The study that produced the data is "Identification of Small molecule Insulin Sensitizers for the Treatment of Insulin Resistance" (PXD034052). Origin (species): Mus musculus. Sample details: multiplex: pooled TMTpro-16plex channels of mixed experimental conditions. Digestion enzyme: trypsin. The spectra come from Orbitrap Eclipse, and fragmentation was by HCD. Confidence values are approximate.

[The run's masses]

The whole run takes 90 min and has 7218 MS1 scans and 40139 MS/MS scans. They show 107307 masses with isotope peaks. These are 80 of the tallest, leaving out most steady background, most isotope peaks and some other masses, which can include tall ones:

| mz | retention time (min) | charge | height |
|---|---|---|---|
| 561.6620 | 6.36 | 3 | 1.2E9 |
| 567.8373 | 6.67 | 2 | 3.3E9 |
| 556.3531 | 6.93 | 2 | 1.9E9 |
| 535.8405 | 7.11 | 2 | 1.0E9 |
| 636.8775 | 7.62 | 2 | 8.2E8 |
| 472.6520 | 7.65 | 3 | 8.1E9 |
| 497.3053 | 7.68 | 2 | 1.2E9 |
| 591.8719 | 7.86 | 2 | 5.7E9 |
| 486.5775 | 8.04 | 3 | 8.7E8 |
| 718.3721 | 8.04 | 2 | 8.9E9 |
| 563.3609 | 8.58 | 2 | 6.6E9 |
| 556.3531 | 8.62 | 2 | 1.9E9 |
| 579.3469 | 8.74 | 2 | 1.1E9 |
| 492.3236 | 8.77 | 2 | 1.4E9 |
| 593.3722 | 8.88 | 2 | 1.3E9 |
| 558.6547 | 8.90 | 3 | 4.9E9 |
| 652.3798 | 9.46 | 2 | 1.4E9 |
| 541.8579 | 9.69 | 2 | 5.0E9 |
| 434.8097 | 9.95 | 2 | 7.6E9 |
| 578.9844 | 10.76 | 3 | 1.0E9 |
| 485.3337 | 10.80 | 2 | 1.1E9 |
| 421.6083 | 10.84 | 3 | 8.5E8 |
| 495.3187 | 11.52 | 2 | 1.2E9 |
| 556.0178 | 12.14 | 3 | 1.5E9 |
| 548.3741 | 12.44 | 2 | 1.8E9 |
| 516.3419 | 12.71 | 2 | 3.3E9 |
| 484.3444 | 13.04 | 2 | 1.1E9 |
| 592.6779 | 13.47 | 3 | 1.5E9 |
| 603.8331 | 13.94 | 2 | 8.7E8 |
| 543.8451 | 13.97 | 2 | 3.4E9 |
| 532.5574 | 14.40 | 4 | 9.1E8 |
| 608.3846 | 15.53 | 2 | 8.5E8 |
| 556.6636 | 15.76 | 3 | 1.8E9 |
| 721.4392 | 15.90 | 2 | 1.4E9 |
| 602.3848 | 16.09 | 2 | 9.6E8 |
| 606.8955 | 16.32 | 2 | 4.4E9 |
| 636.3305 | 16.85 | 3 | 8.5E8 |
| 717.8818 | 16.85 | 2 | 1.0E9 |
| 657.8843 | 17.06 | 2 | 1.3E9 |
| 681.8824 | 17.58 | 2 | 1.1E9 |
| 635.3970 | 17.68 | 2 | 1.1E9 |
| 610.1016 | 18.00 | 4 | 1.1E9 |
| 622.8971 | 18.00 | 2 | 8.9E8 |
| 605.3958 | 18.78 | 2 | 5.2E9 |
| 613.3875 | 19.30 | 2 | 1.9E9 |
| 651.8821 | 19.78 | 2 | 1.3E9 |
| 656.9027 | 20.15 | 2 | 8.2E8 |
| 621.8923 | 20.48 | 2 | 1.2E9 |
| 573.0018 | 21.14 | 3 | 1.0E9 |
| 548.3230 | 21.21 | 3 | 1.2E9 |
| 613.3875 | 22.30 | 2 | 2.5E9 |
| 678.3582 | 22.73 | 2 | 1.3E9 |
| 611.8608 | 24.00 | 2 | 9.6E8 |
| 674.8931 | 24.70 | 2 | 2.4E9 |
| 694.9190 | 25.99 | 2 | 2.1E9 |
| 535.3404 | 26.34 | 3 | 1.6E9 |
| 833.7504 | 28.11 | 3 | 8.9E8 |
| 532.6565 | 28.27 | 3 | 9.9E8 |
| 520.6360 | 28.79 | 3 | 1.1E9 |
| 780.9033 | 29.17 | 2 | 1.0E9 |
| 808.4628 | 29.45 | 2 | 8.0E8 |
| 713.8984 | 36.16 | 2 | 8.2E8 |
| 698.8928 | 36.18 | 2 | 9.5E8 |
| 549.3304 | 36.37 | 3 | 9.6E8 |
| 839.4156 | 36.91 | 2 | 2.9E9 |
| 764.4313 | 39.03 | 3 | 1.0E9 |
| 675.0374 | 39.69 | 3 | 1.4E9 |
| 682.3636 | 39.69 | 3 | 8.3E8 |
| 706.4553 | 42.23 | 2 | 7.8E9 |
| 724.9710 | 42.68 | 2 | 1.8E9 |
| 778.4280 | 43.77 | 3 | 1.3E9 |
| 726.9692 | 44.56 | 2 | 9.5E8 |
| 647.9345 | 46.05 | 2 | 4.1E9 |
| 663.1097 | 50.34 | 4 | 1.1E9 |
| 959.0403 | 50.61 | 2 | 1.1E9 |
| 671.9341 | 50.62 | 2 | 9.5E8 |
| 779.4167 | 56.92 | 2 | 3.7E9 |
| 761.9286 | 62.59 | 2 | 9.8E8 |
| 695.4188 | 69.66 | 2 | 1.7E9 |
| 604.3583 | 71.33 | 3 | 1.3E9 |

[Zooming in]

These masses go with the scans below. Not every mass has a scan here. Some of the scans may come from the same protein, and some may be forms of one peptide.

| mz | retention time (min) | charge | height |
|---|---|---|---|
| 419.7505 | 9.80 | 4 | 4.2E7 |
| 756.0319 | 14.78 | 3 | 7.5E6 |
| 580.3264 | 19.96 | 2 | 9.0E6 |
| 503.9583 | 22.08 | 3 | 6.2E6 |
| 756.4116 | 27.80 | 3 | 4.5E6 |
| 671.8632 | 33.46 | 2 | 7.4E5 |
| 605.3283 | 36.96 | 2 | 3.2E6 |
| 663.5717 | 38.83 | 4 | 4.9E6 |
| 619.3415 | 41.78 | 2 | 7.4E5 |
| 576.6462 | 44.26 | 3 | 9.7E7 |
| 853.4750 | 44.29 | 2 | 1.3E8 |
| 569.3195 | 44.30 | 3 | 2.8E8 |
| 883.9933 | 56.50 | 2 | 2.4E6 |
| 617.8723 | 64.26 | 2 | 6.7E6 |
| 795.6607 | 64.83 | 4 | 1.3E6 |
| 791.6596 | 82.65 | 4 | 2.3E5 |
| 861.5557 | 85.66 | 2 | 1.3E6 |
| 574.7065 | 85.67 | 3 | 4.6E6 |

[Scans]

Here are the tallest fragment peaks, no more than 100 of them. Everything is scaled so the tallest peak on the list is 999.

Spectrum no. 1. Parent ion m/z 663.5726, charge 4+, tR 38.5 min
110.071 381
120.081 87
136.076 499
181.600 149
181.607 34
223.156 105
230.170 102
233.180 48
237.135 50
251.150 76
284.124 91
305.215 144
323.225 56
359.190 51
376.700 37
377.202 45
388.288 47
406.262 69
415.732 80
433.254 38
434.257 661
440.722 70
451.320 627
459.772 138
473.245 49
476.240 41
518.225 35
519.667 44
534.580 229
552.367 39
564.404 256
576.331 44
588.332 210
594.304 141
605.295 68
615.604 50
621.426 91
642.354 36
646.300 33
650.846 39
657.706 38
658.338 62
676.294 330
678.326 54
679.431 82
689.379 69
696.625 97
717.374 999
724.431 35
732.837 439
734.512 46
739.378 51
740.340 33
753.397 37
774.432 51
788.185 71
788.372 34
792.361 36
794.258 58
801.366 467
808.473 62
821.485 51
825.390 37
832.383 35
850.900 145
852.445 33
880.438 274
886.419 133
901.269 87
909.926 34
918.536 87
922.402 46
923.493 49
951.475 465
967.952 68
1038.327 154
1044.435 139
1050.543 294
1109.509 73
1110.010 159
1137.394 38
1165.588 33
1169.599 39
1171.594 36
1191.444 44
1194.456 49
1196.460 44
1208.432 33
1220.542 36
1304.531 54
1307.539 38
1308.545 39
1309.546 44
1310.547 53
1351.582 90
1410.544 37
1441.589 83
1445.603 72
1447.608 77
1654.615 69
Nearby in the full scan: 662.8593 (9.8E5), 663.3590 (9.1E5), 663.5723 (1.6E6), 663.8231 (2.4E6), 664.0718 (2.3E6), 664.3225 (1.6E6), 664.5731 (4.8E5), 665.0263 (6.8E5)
Annotation: 451.320: y1 | 564.404: y2 | 679.431: y3 | 808.473: y4 | 923.493: y5 | 1220.542: y7 | 1351.582: y8 | 676.294: y8++ | 732.837: y9++ | 801.366: y10++ | 534.580: y10+++ | 850.900: y11++ | 886.419: y12++ | 967.952: y13++ | 1109.509: y16++ | 434.257: b1 | 588.332: b3 | 717.374: b4 | 880.438: b5 | 951.475: b6 | 1050.543: b7 | 594.304: b8++ | 650.846: b9++ | 922.402: b13++ | 1044.435: b15++ | 792.361: y10-H2O++ | 1169.599: b8-H2O | 406.262: a1 | 689.379: a4 | 852.445: a5 | 223.156: int. HI-CO | 237.135: int. VH | 251.150: int. HI | 284.124: int. PGE | 518.225: int. PGEYA | 110.071: immonium H | 136.076: immonium Y | 305.215: whole tag | 1110.010: y16++ M+1
Best hit: [TMTpro]-EPGEYAVHIMC[Carbamidomethyl]DDEDIK[TMTpro] with a sodium ion in place of a proton (+21.982 Da); the site is not settled
Confidence: very likely, 90%
Protein: Filamin-B (Flnb, Q80X90)

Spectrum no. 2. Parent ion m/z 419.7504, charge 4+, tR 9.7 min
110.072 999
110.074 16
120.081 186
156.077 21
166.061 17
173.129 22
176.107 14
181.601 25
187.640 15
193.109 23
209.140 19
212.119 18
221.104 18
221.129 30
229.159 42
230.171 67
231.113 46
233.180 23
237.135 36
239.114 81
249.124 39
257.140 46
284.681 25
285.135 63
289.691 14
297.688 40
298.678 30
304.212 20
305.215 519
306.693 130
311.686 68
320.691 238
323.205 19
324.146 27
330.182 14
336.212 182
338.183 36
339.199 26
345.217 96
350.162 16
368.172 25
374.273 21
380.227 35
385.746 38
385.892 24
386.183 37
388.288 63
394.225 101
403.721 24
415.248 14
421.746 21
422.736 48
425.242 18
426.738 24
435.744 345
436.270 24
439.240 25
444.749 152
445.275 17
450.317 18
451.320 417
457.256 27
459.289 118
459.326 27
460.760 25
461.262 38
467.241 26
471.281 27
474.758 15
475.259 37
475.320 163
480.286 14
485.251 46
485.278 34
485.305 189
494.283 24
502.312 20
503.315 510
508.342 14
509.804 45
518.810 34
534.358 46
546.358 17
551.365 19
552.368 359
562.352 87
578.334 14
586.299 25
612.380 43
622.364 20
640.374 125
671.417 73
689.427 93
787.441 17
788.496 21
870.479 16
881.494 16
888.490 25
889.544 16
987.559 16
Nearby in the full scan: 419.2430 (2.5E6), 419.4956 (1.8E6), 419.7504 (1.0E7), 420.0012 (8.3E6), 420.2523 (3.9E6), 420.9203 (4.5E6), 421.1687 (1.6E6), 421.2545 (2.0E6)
Annotation: 451.320: y1 | 552.368: y2 | 689.427: y3 | 345.217: y3++ | 788.496: y4 | 889.544: y5 | 445.275: y5++ | 518.810: y6++ | 503.315: b2 | 640.374: b3 | 320.691: b3++ | 787.441: b4 | 394.225: b4++ | 888.490: b5 | 444.749: b5++ | 987.559: b6 | 494.283: b6++ | 534.358: y2-H2O | 671.417: y3-H2O | 336.212: y3-H2O++ | 385.746: y4-H2O++ | 436.270: y5-H2O++ | 509.804: y6-H2O++ | 578.334: y7-H2O++ | 485.305: b2-H2O | 622.364: b3-H2O | 311.686: b3-H2O++ | 870.479: b5-H2O | 435.744: b5-H2O++ | 485.278: b6-H2O++ | 374.273: a1 | 475.320: a2 | 612.380: a3 | 415.248: prec-H2O++++ | 209.140: int. VH-CO | 221.104: int. TH-H2O | 221.129: int. FT-CO | 231.113: int. FT-H2O | 237.135: int. VH | 239.114: int. TH | 249.124: int. FT | 257.140: int. HF-CO | 285.135: int. HF | 338.183: int. TVH | 368.172: int. THF-H2O | 386.183: int. THF | 485.251: int. HFTV | 110.072: immonium H | 120.081: immonium F | 305.215: whole tag
Best hit: [TMTpro]-PTHFTVHTK[TMTpro]
Confidence: near certain, 99%
Protein: Filamin-B (Flnb, Q80X90)

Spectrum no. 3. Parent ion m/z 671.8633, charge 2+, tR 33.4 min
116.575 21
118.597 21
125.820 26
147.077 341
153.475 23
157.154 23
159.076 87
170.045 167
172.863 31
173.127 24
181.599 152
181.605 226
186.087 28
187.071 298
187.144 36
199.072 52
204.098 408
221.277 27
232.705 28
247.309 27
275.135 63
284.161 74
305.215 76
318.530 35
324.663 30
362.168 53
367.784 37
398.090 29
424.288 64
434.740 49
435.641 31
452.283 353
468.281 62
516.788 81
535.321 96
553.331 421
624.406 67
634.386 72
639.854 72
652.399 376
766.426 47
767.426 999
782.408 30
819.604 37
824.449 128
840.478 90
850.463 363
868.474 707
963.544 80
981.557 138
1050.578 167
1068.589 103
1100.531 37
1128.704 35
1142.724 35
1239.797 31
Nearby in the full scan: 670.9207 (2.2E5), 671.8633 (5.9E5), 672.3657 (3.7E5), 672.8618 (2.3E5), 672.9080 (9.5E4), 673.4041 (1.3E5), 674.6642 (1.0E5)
Annotation: 147.077: y1 | 204.098: y2 | 275.135: y3 | 362.168: y4 | 452.283: b1 | 553.331: b2 | 652.399: b3 | 767.426: b4 | 868.474: b5 | 981.557: b6 | 1068.589: b7 | 186.087: y2-H2O | 187.071: y2-NH3 | 535.321: b2-H2O | 634.386: b3-H2O | 850.463: b5-H2O | 963.544: b6-H2O | 1050.578: b7-H2O | 424.288: a1 | 624.406: a3 | 840.478: a5 | 159.076: int. SA | 305.215: whole tag
Best hit: [TMTpro]-FTVDTISAGQ
Confidence: near certain, 99%
Protein: Filamin-B (Flnb, Q80X90)

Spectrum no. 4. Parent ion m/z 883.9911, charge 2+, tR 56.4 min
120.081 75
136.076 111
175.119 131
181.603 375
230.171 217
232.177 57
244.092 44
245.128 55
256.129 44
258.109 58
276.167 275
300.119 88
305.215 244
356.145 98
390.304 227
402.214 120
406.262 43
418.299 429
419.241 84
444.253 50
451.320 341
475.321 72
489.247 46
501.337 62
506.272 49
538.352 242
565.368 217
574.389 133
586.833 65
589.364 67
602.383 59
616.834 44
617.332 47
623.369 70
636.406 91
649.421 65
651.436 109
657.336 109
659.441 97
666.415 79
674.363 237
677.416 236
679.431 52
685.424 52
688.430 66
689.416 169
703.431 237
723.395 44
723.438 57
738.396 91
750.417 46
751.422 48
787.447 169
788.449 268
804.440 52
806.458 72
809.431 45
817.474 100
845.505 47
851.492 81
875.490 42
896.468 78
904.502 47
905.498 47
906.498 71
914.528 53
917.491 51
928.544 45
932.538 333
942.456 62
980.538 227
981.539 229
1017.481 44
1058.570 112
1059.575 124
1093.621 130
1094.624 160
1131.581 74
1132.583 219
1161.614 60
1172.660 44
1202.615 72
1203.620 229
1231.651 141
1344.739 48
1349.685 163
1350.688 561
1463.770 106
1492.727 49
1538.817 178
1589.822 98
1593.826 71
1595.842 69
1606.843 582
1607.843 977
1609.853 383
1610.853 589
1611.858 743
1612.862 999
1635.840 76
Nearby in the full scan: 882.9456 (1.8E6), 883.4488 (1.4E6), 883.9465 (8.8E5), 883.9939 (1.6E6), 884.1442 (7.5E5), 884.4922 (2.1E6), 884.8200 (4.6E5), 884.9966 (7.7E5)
Annotation: 175.119: y1 | 419.241: y3 | 506.272: y4 | 674.363: y6 | 787.447: y7 | 1131.581: y10 | 1202.615: y11 | 1349.685: y12 | 418.299: b1 | 565.368: b2 | 636.406: b3 | 723.438: b4 | 851.492: b5 | 980.538: b6 | 1093.621: b7 | 402.214: y3-NH3 | 489.247: y4-NH3 | 657.336: y6-NH3 | 1172.660: b8-H2O | 390.304: a1 | 120.081: immonium F | 305.215: whole tag | 981.539: b6 M+1 | 1094.624: b7 M+1
Best hit: [TMTpro]-LFASQEIPASPFR
Confidence: near certain, 99%
Protein: Filamin-B (Flnb, Q80X90)

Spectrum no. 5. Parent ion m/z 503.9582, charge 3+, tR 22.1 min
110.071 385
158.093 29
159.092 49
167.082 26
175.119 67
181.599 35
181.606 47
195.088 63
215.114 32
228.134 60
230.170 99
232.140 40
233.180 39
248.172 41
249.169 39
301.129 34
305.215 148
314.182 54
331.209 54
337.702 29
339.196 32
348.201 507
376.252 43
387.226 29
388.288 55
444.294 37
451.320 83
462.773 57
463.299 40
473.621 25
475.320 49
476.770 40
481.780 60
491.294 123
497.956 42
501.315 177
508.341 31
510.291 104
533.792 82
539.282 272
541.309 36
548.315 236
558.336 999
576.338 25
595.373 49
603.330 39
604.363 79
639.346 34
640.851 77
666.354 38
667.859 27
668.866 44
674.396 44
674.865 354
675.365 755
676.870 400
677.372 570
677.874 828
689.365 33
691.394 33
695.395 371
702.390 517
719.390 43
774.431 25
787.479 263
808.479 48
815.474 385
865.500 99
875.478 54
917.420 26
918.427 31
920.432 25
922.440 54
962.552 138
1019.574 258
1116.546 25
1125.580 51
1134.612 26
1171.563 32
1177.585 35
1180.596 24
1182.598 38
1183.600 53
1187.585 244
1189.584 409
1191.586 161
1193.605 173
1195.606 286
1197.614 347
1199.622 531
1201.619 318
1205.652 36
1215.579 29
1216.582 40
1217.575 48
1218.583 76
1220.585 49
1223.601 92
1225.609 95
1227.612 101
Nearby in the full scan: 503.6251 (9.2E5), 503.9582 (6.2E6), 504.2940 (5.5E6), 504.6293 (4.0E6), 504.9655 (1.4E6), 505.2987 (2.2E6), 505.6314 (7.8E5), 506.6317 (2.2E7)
Annotation: 175.119: y1 | 232.140: y2 | 331.209: y3 | 444.294: y4 | 501.315: y5 | 558.336: y6 | 695.395: y7 | 348.201: y7++ | 808.479: y8 | 865.500: y9 | 962.552: y10 | 481.780: y10++ | 1019.574: y11 | 510.291: y11++ | 491.294: b1 | 548.315: b2 | 702.390: b4 | 815.474: b5 | 476.770: b6++ | 533.792: b8++ | 158.093: y1-NH3 | 215.114: y2-NH3 | 314.182: y3-NH3 | 541.309: y6-NH3 | 463.299: a1 | 674.396: a4 | 787.479: a5 | 497.956: prec-H2O+++ | 228.134: int. GGI | 110.071: immonium H | 159.092: immonium W | 305.215: whole tag
Best hit: [TMTpro]-WGPGLHGGIVGR
Confidence: near certain, 99%
Protein: Filamin-B (Flnb, Q80X90)

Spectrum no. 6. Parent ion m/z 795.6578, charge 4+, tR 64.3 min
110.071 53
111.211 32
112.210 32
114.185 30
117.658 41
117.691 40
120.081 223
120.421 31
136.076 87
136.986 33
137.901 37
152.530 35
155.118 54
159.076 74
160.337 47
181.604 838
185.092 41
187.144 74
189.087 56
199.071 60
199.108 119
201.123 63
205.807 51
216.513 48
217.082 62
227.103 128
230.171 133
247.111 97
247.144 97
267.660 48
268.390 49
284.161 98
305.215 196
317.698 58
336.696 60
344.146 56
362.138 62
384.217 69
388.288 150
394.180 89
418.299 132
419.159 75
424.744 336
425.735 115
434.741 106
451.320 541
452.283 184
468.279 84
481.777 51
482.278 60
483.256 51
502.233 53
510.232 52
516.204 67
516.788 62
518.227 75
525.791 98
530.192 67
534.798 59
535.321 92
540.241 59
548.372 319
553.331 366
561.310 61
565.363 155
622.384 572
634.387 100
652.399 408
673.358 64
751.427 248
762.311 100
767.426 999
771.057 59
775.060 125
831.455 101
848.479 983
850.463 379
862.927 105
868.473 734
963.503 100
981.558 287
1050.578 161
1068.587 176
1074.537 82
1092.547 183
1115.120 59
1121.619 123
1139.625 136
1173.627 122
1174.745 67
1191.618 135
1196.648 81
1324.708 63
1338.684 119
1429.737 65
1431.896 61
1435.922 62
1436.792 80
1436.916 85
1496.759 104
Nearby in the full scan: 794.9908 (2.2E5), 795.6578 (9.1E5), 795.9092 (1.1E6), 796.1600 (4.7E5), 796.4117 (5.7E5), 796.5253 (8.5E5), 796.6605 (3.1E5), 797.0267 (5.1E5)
Against scan 3, this peptide measures about 1836.89 Da heavier. Recurring here: that scan's b1, b2, b3, b4, b5, b6 and b7.
Annotation: 451.320: y1 | 565.363: y2 | 622.384: y3 | 751.427: y4 | 848.479: y5 | 424.744: y5++ | 963.503: y6 | 1092.547: y7 | 1191.618: y8 | 1338.684: y9 | 452.283: b1 | 553.331: b2 | 652.399: b3 | 767.426: b4 | 868.473: b5 | 981.558: b6 | 1068.587: b7 | 1139.625: b8 | 1196.648: b9 | 1324.708: b10 | 1496.759: b12 | 831.455: y5-NH3 | 1074.537: y7-H2O | 535.321: b2-H2O | 634.387: b3-H2O | 850.463: b5-H2O | 1050.578: b7-H2O | 1121.619: b8-H2O | 159.076: int. SA | 189.087: int. DT-CO | 199.071: int. DT-H2O | 199.108: int. PE-CO | 201.123: int. TV | 217.082: int. DT | 227.103: int. PE | 247.111: int. VM[Oxidation] | 247.144: int. VF | 344.146: int. VED | 362.138: int. DVM[Oxidation] | 394.180: int. M[Oxidation]VF | 419.159: int. GDVM[Oxidation] | 120.081: immonium F | 305.215: whole tag
Best hit: [TMTpro]-FTVDTISAGQGDVM[Oxidation]VFVEDPEGNK[TMTpro]
Confidence: near certain, 99%
Protein: Filamin-B (Flnb, Q80X90)

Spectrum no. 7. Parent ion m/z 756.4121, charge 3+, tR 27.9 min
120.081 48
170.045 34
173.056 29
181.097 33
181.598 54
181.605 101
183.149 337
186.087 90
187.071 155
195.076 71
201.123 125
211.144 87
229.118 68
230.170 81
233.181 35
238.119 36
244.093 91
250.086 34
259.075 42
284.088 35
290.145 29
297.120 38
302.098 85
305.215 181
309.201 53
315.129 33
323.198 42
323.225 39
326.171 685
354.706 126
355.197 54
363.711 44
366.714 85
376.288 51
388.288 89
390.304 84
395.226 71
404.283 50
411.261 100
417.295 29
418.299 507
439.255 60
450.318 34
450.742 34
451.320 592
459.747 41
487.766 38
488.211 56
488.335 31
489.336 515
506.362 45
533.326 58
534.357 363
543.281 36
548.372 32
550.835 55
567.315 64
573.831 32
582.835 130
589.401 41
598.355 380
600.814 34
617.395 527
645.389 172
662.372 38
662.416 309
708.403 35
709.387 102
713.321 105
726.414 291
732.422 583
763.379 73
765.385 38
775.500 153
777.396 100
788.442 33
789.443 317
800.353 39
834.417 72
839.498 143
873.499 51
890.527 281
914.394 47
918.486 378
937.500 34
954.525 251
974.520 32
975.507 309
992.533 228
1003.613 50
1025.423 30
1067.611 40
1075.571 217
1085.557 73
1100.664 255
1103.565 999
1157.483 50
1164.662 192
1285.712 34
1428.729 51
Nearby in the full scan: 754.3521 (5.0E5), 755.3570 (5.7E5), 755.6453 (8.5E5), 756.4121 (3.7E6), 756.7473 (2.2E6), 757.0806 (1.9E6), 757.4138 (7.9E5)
Annotation: 451.320: y1 | 598.355: y2 | 726.414: y3 | 363.711: y3++ | 839.498: y4 | 954.525: y5 | 1067.611: y6 | 1164.662: y7 | 582.835: y7++ | 418.299: b1 | 489.336: b2 | 617.395: b3 | 732.422: b4 | 789.443: b5 | 918.486: b6 | 975.507: b7 | 1103.565: b8 | 1428.729: b11 | 534.357: y2-CH4SO | 662.416: y3-CH4SO | 708.403: y3-H2O | 709.387: y3-NH3 | 355.197: y3-NH3++ | 775.500: y4-CH4SO | 890.527: y5-CH4SO | 937.500: y5-NH3 | 1003.613: y6-CH4SO | 1100.664: y7-CH4SO | 550.835: y7-CH4SO++ | 573.831: y7-H2O++ | 1085.557: b8-H2O | 390.304: a1 | 589.401: a3 | 1075.571: a8 | 173.056: int. DG | 183.149: int. PI-CO | 186.087: int. GQ | 187.071: int. GE | 201.123: int. ID-CO | 211.144: int. PI | 229.118: int. ID | 244.093: int. QD | 284.088: int. DGE-H2O | 302.098: int. DGE | 315.129: int. AQD | 326.171: int. PID | 439.255: int. PIDI | 567.315: int. PIDIQ | 305.215: whole tag
Best hit: [TMTpro]-LAQDGEGQPIDIQM[Oxidation]K[TMTpro]
Confidence: near certain, 99%
Protein: Filamin-B (Flnb, Q80X90)

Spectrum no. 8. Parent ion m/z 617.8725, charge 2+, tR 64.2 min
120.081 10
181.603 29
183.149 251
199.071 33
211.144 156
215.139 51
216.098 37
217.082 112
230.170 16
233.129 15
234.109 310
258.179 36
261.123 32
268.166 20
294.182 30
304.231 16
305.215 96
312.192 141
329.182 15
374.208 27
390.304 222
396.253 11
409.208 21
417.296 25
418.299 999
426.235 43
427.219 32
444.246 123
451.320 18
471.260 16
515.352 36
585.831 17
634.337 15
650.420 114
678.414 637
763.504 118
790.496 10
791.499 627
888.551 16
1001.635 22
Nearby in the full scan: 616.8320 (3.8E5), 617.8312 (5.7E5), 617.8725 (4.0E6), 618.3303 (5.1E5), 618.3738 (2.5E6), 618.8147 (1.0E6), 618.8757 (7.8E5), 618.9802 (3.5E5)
Annotation: 234.109: y2 | 444.246: y4 | 418.299: b1 | 515.352: b2 | 678.414: b3 | 791.499: b4 | 888.551: b5 | 1001.635: b6 | 216.098: y2-H2O | 217.082: y2-NH3 | 329.182: y3-H2O | 426.235: y4-H2O | 427.219: y4-NH3 | 390.304: a1 | 650.420: a3 | 763.504: a4 | 183.149: int. LP-CO | 211.144: int. LP | 215.139: int. IT | 233.129: int. PY-CO | 261.123: int. PY | 294.182: int. PIT-H2O | 312.192: int. PIT | 374.208: int. PYL | 471.260: int. PYLP | 305.215: whole tag
Best hit: [TMTpro]-IPYLPITN
Confidence: near certain, 99%
Protein: Filamin-B (Flnb, Q80X90)

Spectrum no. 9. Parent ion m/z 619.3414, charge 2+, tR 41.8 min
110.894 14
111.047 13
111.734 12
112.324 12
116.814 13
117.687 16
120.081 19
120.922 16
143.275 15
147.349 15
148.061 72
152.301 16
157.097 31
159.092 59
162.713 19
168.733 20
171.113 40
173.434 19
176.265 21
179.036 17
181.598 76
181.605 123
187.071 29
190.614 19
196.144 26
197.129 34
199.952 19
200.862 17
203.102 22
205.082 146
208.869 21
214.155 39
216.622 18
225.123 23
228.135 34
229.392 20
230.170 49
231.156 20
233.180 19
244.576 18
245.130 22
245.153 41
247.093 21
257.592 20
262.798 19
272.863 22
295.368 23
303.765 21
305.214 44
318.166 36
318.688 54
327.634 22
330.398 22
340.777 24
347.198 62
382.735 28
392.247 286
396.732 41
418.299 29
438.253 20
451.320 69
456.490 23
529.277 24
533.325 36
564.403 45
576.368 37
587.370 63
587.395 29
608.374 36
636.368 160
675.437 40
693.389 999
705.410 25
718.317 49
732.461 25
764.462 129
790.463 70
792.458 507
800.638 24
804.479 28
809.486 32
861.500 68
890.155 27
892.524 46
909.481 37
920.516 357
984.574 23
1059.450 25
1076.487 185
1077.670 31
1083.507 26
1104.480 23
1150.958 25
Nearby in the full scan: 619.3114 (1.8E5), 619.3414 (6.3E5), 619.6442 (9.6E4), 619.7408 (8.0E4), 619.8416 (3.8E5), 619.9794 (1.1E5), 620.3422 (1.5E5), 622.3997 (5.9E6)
Annotation: 148.061: y1 | 205.082: y2 | 318.166: y3 | 392.247: b1 | 636.368: b3 | 693.389: b4 | 792.458: b5 | 920.516: b6 | 187.071: y2-H2O | 608.374: a3 | 764.462: a5 | 892.524: a6 | 157.097: int. GV | 171.113: int. IG | 228.135: int. VQ | 245.130: int. PF | 529.277: int. PFGVQ | 120.081: immonium F | 305.214: whole tag
Best hit: [TMTpro]-SPFGVQIGE
Confidence: near certain, 99%
Protein: Filamin-B (Flnb, Q80X90)

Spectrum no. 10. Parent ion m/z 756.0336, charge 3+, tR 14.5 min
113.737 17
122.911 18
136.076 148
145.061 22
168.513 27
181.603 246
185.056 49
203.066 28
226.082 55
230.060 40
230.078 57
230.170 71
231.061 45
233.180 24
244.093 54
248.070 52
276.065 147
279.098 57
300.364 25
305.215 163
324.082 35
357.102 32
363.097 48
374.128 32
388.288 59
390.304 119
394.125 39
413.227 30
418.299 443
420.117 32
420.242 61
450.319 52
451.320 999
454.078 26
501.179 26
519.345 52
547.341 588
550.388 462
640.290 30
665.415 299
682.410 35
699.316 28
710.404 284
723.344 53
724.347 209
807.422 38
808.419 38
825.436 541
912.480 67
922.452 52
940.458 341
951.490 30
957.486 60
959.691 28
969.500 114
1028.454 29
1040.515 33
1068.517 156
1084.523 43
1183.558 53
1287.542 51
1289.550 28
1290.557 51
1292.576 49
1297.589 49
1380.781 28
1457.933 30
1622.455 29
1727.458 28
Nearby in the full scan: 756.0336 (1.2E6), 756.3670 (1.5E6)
Annotation: 451.320: y1 | 550.388: y2 | 665.415: y3 | 413.227: y4++ | 912.480: y5 | 969.500: y6 | 1084.523: y7 | 418.299: b1 | 547.341: b2 | 710.404: b3 | 825.436: b4 | 940.458: b5 | 1068.517: b6 | 1297.589: b8 | 808.419: y4-NH3 | 951.490: y6-H2O | 807.422: b4-H2O | 922.452: b5-H2O | 390.304: a1 | 519.345: a2 | 682.410: a3 | 145.061: int. GS | 203.066: int. DD-CO | 230.060: int. SC[Carbamidomethyl]-H2O | 230.078: int. ND | 231.061: int. DD | 244.093: int. DQ | 248.070: int. SC[Carbamidomethyl] | 276.065: int. C[Carbamidomethyl]D | 279.098: int. YD | 363.097: int. SC[Carbamidomethyl]D | 374.128: int. NDGS | 394.125: int. YDD | 420.117: int. DGSC[Carbamidomethyl] | 136.076: immonium Y | 305.215: whole tag
Best hit: [TMTpro]-IEYDDQNDGSC[Carbamidomethyl]DVK[TMTpro]
Confidence: near certain, 99%
Protein: Filamin-B (Flnb, Q80X90)

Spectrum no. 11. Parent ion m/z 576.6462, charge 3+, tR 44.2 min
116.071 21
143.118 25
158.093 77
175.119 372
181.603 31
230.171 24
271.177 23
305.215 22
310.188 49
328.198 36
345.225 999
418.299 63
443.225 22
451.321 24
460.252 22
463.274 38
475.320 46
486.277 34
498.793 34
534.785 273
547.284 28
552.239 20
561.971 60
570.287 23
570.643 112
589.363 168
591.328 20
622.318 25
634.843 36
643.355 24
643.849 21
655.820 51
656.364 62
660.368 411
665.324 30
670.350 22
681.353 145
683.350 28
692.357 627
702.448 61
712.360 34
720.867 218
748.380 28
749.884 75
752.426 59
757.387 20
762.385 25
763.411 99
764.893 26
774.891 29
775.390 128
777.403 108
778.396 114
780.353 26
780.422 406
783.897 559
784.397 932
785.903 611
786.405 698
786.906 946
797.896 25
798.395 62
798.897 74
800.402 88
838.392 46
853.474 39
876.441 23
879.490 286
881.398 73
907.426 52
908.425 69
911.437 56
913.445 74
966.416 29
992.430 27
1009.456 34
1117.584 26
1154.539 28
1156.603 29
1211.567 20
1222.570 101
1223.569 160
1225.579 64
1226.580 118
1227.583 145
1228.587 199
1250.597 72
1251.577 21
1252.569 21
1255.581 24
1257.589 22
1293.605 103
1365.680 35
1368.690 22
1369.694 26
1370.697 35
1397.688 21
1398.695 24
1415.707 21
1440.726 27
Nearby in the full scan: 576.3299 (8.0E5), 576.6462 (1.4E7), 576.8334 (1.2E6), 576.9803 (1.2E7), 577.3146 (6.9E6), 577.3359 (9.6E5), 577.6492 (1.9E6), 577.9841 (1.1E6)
Annotation: none made
Best hit: unknown

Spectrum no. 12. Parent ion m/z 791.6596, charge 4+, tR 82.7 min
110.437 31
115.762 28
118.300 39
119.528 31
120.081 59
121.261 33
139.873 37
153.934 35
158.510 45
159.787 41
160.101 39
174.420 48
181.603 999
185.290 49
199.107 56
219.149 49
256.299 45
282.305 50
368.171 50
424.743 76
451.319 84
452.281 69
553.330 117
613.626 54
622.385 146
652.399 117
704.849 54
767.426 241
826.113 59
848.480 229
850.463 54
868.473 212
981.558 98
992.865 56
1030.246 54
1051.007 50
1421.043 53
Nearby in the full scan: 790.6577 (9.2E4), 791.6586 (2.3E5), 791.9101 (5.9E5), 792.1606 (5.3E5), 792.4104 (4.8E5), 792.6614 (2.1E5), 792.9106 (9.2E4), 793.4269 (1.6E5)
Compared with scan 6, this peptide measures about 15.99 Da lighter. The peaks in common include that scan's b3, b4, b5, b6, y1, y3, y5 and y5++.
Annotation: 451.319: y1 | 622.385: y3 | 848.480: y5 | 424.743: y5++ | 452.281: b1 | 553.330: b2 | 652.399: b3 | 767.426: b4 | 868.473: b5 | 981.558: b6 | 850.463: b5-H2O | 120.081: immonium F
Best hit: [TMTpro]-FTVDTISAGQGDVMVFVEDPEGNK[TMTpro]
Confidence: very likely, 90%
Protein: Filamin-B (Flnb, Q80X90)

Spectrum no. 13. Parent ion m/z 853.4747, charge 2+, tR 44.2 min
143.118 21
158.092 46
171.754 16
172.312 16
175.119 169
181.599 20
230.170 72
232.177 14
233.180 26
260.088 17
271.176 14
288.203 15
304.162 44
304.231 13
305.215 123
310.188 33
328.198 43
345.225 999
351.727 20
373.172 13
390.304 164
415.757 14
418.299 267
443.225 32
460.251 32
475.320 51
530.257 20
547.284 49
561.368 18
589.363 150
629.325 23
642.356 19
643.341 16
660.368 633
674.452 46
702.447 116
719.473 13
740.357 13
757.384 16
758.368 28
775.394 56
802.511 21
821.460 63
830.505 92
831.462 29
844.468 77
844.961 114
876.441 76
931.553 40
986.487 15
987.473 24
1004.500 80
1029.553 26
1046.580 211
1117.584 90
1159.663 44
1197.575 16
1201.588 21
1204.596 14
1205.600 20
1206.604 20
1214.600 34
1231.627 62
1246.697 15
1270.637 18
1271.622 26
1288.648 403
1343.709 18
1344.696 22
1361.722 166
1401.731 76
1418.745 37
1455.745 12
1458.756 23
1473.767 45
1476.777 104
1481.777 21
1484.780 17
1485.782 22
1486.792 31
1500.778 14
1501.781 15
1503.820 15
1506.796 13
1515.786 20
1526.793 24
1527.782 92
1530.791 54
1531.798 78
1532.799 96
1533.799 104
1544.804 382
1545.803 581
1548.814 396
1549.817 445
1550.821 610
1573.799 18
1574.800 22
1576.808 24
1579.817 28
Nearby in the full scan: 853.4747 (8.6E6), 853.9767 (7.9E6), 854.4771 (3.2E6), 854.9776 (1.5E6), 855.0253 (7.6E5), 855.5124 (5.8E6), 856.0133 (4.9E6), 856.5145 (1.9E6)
Annotation: 175.119: y1 | 288.203: y2 | 345.225: y3 | 460.251: y4 | 547.284: y5 | 660.368: y6 | 775.394: y7 | 876.441: y8 | 1004.500: y9 | 1117.584: y10 | 1231.627: y11 | 1288.648: y12 | 418.299: b1 | 475.320: b2 | 589.363: b3 | 702.447: b4 | 830.505: b5 | 931.553: b6 | 1046.580: b7 | 1159.663: b8 | 1246.697: b9 | 1361.722: b10 | 1418.745: b11 | 158.092: y1-NH3 | 271.176: y2-NH3 | 328.198: y3-NH3 | 443.225: y4-NH3 | 530.257: y5-NH3 | 642.356: y6-H2O | 643.341: y6-NH3 | 757.384: y7-H2O | 758.368: y7-NH3 | 986.487: y9-H2O | 987.473: y9-NH3 | 1214.600: y11-NH3 | 1270.637: y12-H2O | 1271.622: y12-NH3 | 1029.553: b7-NH3 | 1343.709: b10-H2O | 1344.696: b10-NH3 | 390.304: a1 | 561.368: a3 | 674.452: a4 | 802.511: a5 | 844.468: prec-H2O++ | 844.961: prec-NH3++ | 260.088: int. SDG | 373.172: int. LSDG | 305.215: whole tag
Best hit: [TMTpro]-IGNLQTDLSDGLR
Confidence: near certain, 99%
Protein: Filamin-B (Flnb, Q80X90)

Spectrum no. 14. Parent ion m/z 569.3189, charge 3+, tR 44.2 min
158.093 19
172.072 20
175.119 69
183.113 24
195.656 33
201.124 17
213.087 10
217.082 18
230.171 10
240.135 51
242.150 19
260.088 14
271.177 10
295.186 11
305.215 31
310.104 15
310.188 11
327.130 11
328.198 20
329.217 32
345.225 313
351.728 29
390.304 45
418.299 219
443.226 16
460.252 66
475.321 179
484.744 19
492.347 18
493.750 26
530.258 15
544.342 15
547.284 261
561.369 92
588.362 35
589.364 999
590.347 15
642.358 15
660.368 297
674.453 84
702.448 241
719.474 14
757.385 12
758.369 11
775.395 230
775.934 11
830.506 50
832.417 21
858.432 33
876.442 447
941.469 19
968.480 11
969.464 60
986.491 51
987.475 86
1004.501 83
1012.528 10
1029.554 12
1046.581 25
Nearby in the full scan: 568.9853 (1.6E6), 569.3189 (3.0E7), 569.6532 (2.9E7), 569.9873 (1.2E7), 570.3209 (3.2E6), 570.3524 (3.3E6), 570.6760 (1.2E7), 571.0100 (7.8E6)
The same neutral mass as scan 13, in a different charge state and at about the same time. Shared peaks include scan 13's y1, y3, y4, y5, y6, y7, y8 and y9.
Annotation: 175.119: y1 | 345.225: y3 | 460.252: y4 | 547.284: y5 | 660.368: y6 | 775.395: y7 | 876.442: y8 | 1004.501: y9 | 418.299: b1 | 475.321: b2 | 589.364: b3 | 702.448: b4 | 830.506: b5 | 1046.581: b7 | 158.093: y1-NH3 | 271.177: y2-NH3 | 328.198: y3-NH3 | 443.226: y4-NH3 | 530.258: y5-NH3 | 642.358: y6-H2O | 757.385: y7-H2O | 758.369: y7-NH3 | 858.432: y8-H2O | 986.491: y9-H2O | 987.475: y9-NH3 | 493.750: y9-H2O++ | 1029.554: b7-NH3 | 390.304: a1 | 561.369: a3 | 674.453: a4 | 172.072: int. GN | 183.113: int. LS-H2O | 201.124: int. LS | 217.082: int. TD | 242.150: int. LQ | 260.088: int. SDG | 305.215: whole tag
Best hit: [TMTpro]-IGNLQTDLSDGLR
Confidence: near certain, 99%
Protein: Filamin-B (Flnb, Q80X90)

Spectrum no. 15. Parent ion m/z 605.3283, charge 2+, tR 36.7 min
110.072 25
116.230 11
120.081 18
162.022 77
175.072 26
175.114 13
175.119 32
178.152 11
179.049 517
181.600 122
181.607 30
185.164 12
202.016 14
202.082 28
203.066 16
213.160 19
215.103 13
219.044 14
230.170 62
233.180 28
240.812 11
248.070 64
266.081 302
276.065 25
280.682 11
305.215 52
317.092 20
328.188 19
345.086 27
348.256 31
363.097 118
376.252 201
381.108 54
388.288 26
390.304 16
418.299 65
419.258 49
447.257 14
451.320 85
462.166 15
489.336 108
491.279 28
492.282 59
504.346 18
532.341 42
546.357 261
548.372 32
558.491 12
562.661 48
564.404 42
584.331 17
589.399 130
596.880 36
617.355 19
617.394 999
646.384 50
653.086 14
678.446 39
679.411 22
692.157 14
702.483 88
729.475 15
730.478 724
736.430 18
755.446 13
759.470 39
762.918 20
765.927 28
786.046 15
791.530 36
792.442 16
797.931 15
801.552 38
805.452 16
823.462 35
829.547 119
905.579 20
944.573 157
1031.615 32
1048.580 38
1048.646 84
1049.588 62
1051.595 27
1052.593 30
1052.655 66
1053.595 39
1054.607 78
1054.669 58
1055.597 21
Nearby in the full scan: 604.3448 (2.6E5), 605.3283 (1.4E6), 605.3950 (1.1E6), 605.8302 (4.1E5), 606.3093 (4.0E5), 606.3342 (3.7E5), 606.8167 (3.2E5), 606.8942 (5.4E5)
Annotation: 179.049: y1 | 266.081: y2 | 381.108: y3 | 376.252: b1 | 489.336: b2 | 546.357: b3 | 617.394: b4 | 730.478: b5 | 829.547: b6 | 944.573: b7 | 1031.615: b8 | 248.070: y2-H2O | 363.097: y3-H2O | 462.166: y4-H2O | 348.256: a1 | 589.399: a4 | 702.483: a5 | 801.552: a6 | 175.072: int. DS-CO | 185.164: int. LV-CO | 203.066: int. DS | 213.160: int. LV | 215.103: int. VD | 328.188: int. LVD | 305.215: whole tag
Best hit: [TMTpro]-ALGALVDSC[Carbamidomethyl]
Confidence: near certain, 99%
Protein: Filamin-B (Flnb, Q80X90) (or a close relative)

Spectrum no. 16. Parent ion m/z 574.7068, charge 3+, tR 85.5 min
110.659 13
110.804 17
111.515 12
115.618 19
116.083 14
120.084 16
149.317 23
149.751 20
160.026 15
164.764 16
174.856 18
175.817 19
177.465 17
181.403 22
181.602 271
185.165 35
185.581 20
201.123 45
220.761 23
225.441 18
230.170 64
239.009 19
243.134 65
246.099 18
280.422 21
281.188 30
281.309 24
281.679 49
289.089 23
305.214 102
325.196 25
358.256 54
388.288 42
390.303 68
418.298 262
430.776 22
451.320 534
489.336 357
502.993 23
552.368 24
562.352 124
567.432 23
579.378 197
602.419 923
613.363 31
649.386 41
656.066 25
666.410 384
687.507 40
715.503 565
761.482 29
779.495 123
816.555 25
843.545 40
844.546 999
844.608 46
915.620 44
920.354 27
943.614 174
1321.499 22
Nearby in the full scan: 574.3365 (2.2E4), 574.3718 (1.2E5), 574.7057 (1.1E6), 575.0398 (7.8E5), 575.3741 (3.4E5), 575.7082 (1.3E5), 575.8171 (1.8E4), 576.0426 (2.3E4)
Annotation: 451.320: y1 | 579.378: y2 | 666.410: y3 | 779.495: y4 | 418.298: b1 | 489.336: b2 | 602.419: b3 | 715.503: b4 | 844.546: b5 | 943.614: b6 | 562.352: y2-NH3 | 281.679: y2-NH3++ | 649.386: y3-NH3 | 325.196: y3-NH3++ | 761.482: y4-H2O | 430.776: y5-H2O++ | 390.303: a1 | 687.507: a4 | 816.555: a5 | 915.620: a6 | 201.123: int. LS | 243.134: int. LE | 305.214: whole tag
Best hit: [TMTpro]-IALLEVLSQK[TMTpro]
Confidence: near certain, 99%
Protein: Filamin-B (Flnb, Q80X90) (or a close relative)

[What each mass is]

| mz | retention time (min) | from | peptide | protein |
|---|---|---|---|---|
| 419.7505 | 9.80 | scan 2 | [TMTpro]-PTHFTVHTK[TMTpro] | Flnb |
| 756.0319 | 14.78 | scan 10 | [TMTpro]-IEYDDQNDGSC[Carbamidomethyl]DVK[TMTpro] | Flnb |
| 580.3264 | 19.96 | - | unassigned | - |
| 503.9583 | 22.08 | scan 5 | [TMTpro]-WGPGLHGGIVGR | Flnb |
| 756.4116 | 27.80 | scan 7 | [TMTpro]-LAQDGEGQPIDIQM[Oxidation]K[TMTpro] | Flnb |
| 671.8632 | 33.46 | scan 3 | [TMTpro]-FTVDTISAGQ | Flnb |
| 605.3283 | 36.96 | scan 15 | [TMTpro]-ALGALVDSC[Carbamidomethyl] | Flnb (or a close relative) |
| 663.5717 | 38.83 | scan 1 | [TMTpro]-EPGEYAVHIMC[Carbamidomethyl]DDEDIK[TMTpro] with a sodium ion in place of a proton (+21.982 Da); the site is not settled | Flnb |
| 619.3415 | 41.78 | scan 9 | [TMTpro]-SPFGVQIGE | Flnb |
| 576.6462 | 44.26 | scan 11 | unassigned | - |
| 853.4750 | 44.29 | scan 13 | [TMTpro]-IGNLQTDLSDGLR | Flnb |
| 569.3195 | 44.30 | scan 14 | [TMTpro]-IGNLQTDLSDGLR | Flnb |
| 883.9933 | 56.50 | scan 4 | [TMTpro]-LFASQEIPASPFR | Flnb |
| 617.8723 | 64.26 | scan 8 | [TMTpro]-IPYLPITN | Flnb |
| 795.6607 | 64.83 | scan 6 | [TMTpro]-FTVDTISAGQGDVM[Oxidation]VFVEDPEGNK[TMTpro] | Flnb |
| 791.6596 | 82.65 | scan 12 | [TMTpro]-FTVDTISAGQGDVMVFVEDPEGNK[TMTpro] | Flnb |
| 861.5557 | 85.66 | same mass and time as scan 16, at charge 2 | [TMTpro]-IALLEVLSQK[TMTpro] | Flnb (or a close relative) |
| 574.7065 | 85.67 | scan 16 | [TMTpro]-IALLEVLSQK[TMTpro] | Flnb (or a close relative) |

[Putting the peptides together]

- Scans 1, 2, 3, 4, 5, 6, 7, 8, 9, 10, 12, 13, 14, 15 and 16: 13 peptides of Filamin-B (Flnb, Q80X90). These scans cover residues 37-49, 51-60, 153-160, 170-178, 277-300, 440-448, 555-566, 594-607, 612-628, 683-697, 824-836 and 865-873 of its 2602 residues. 2 of the peptides could also come from a close relative.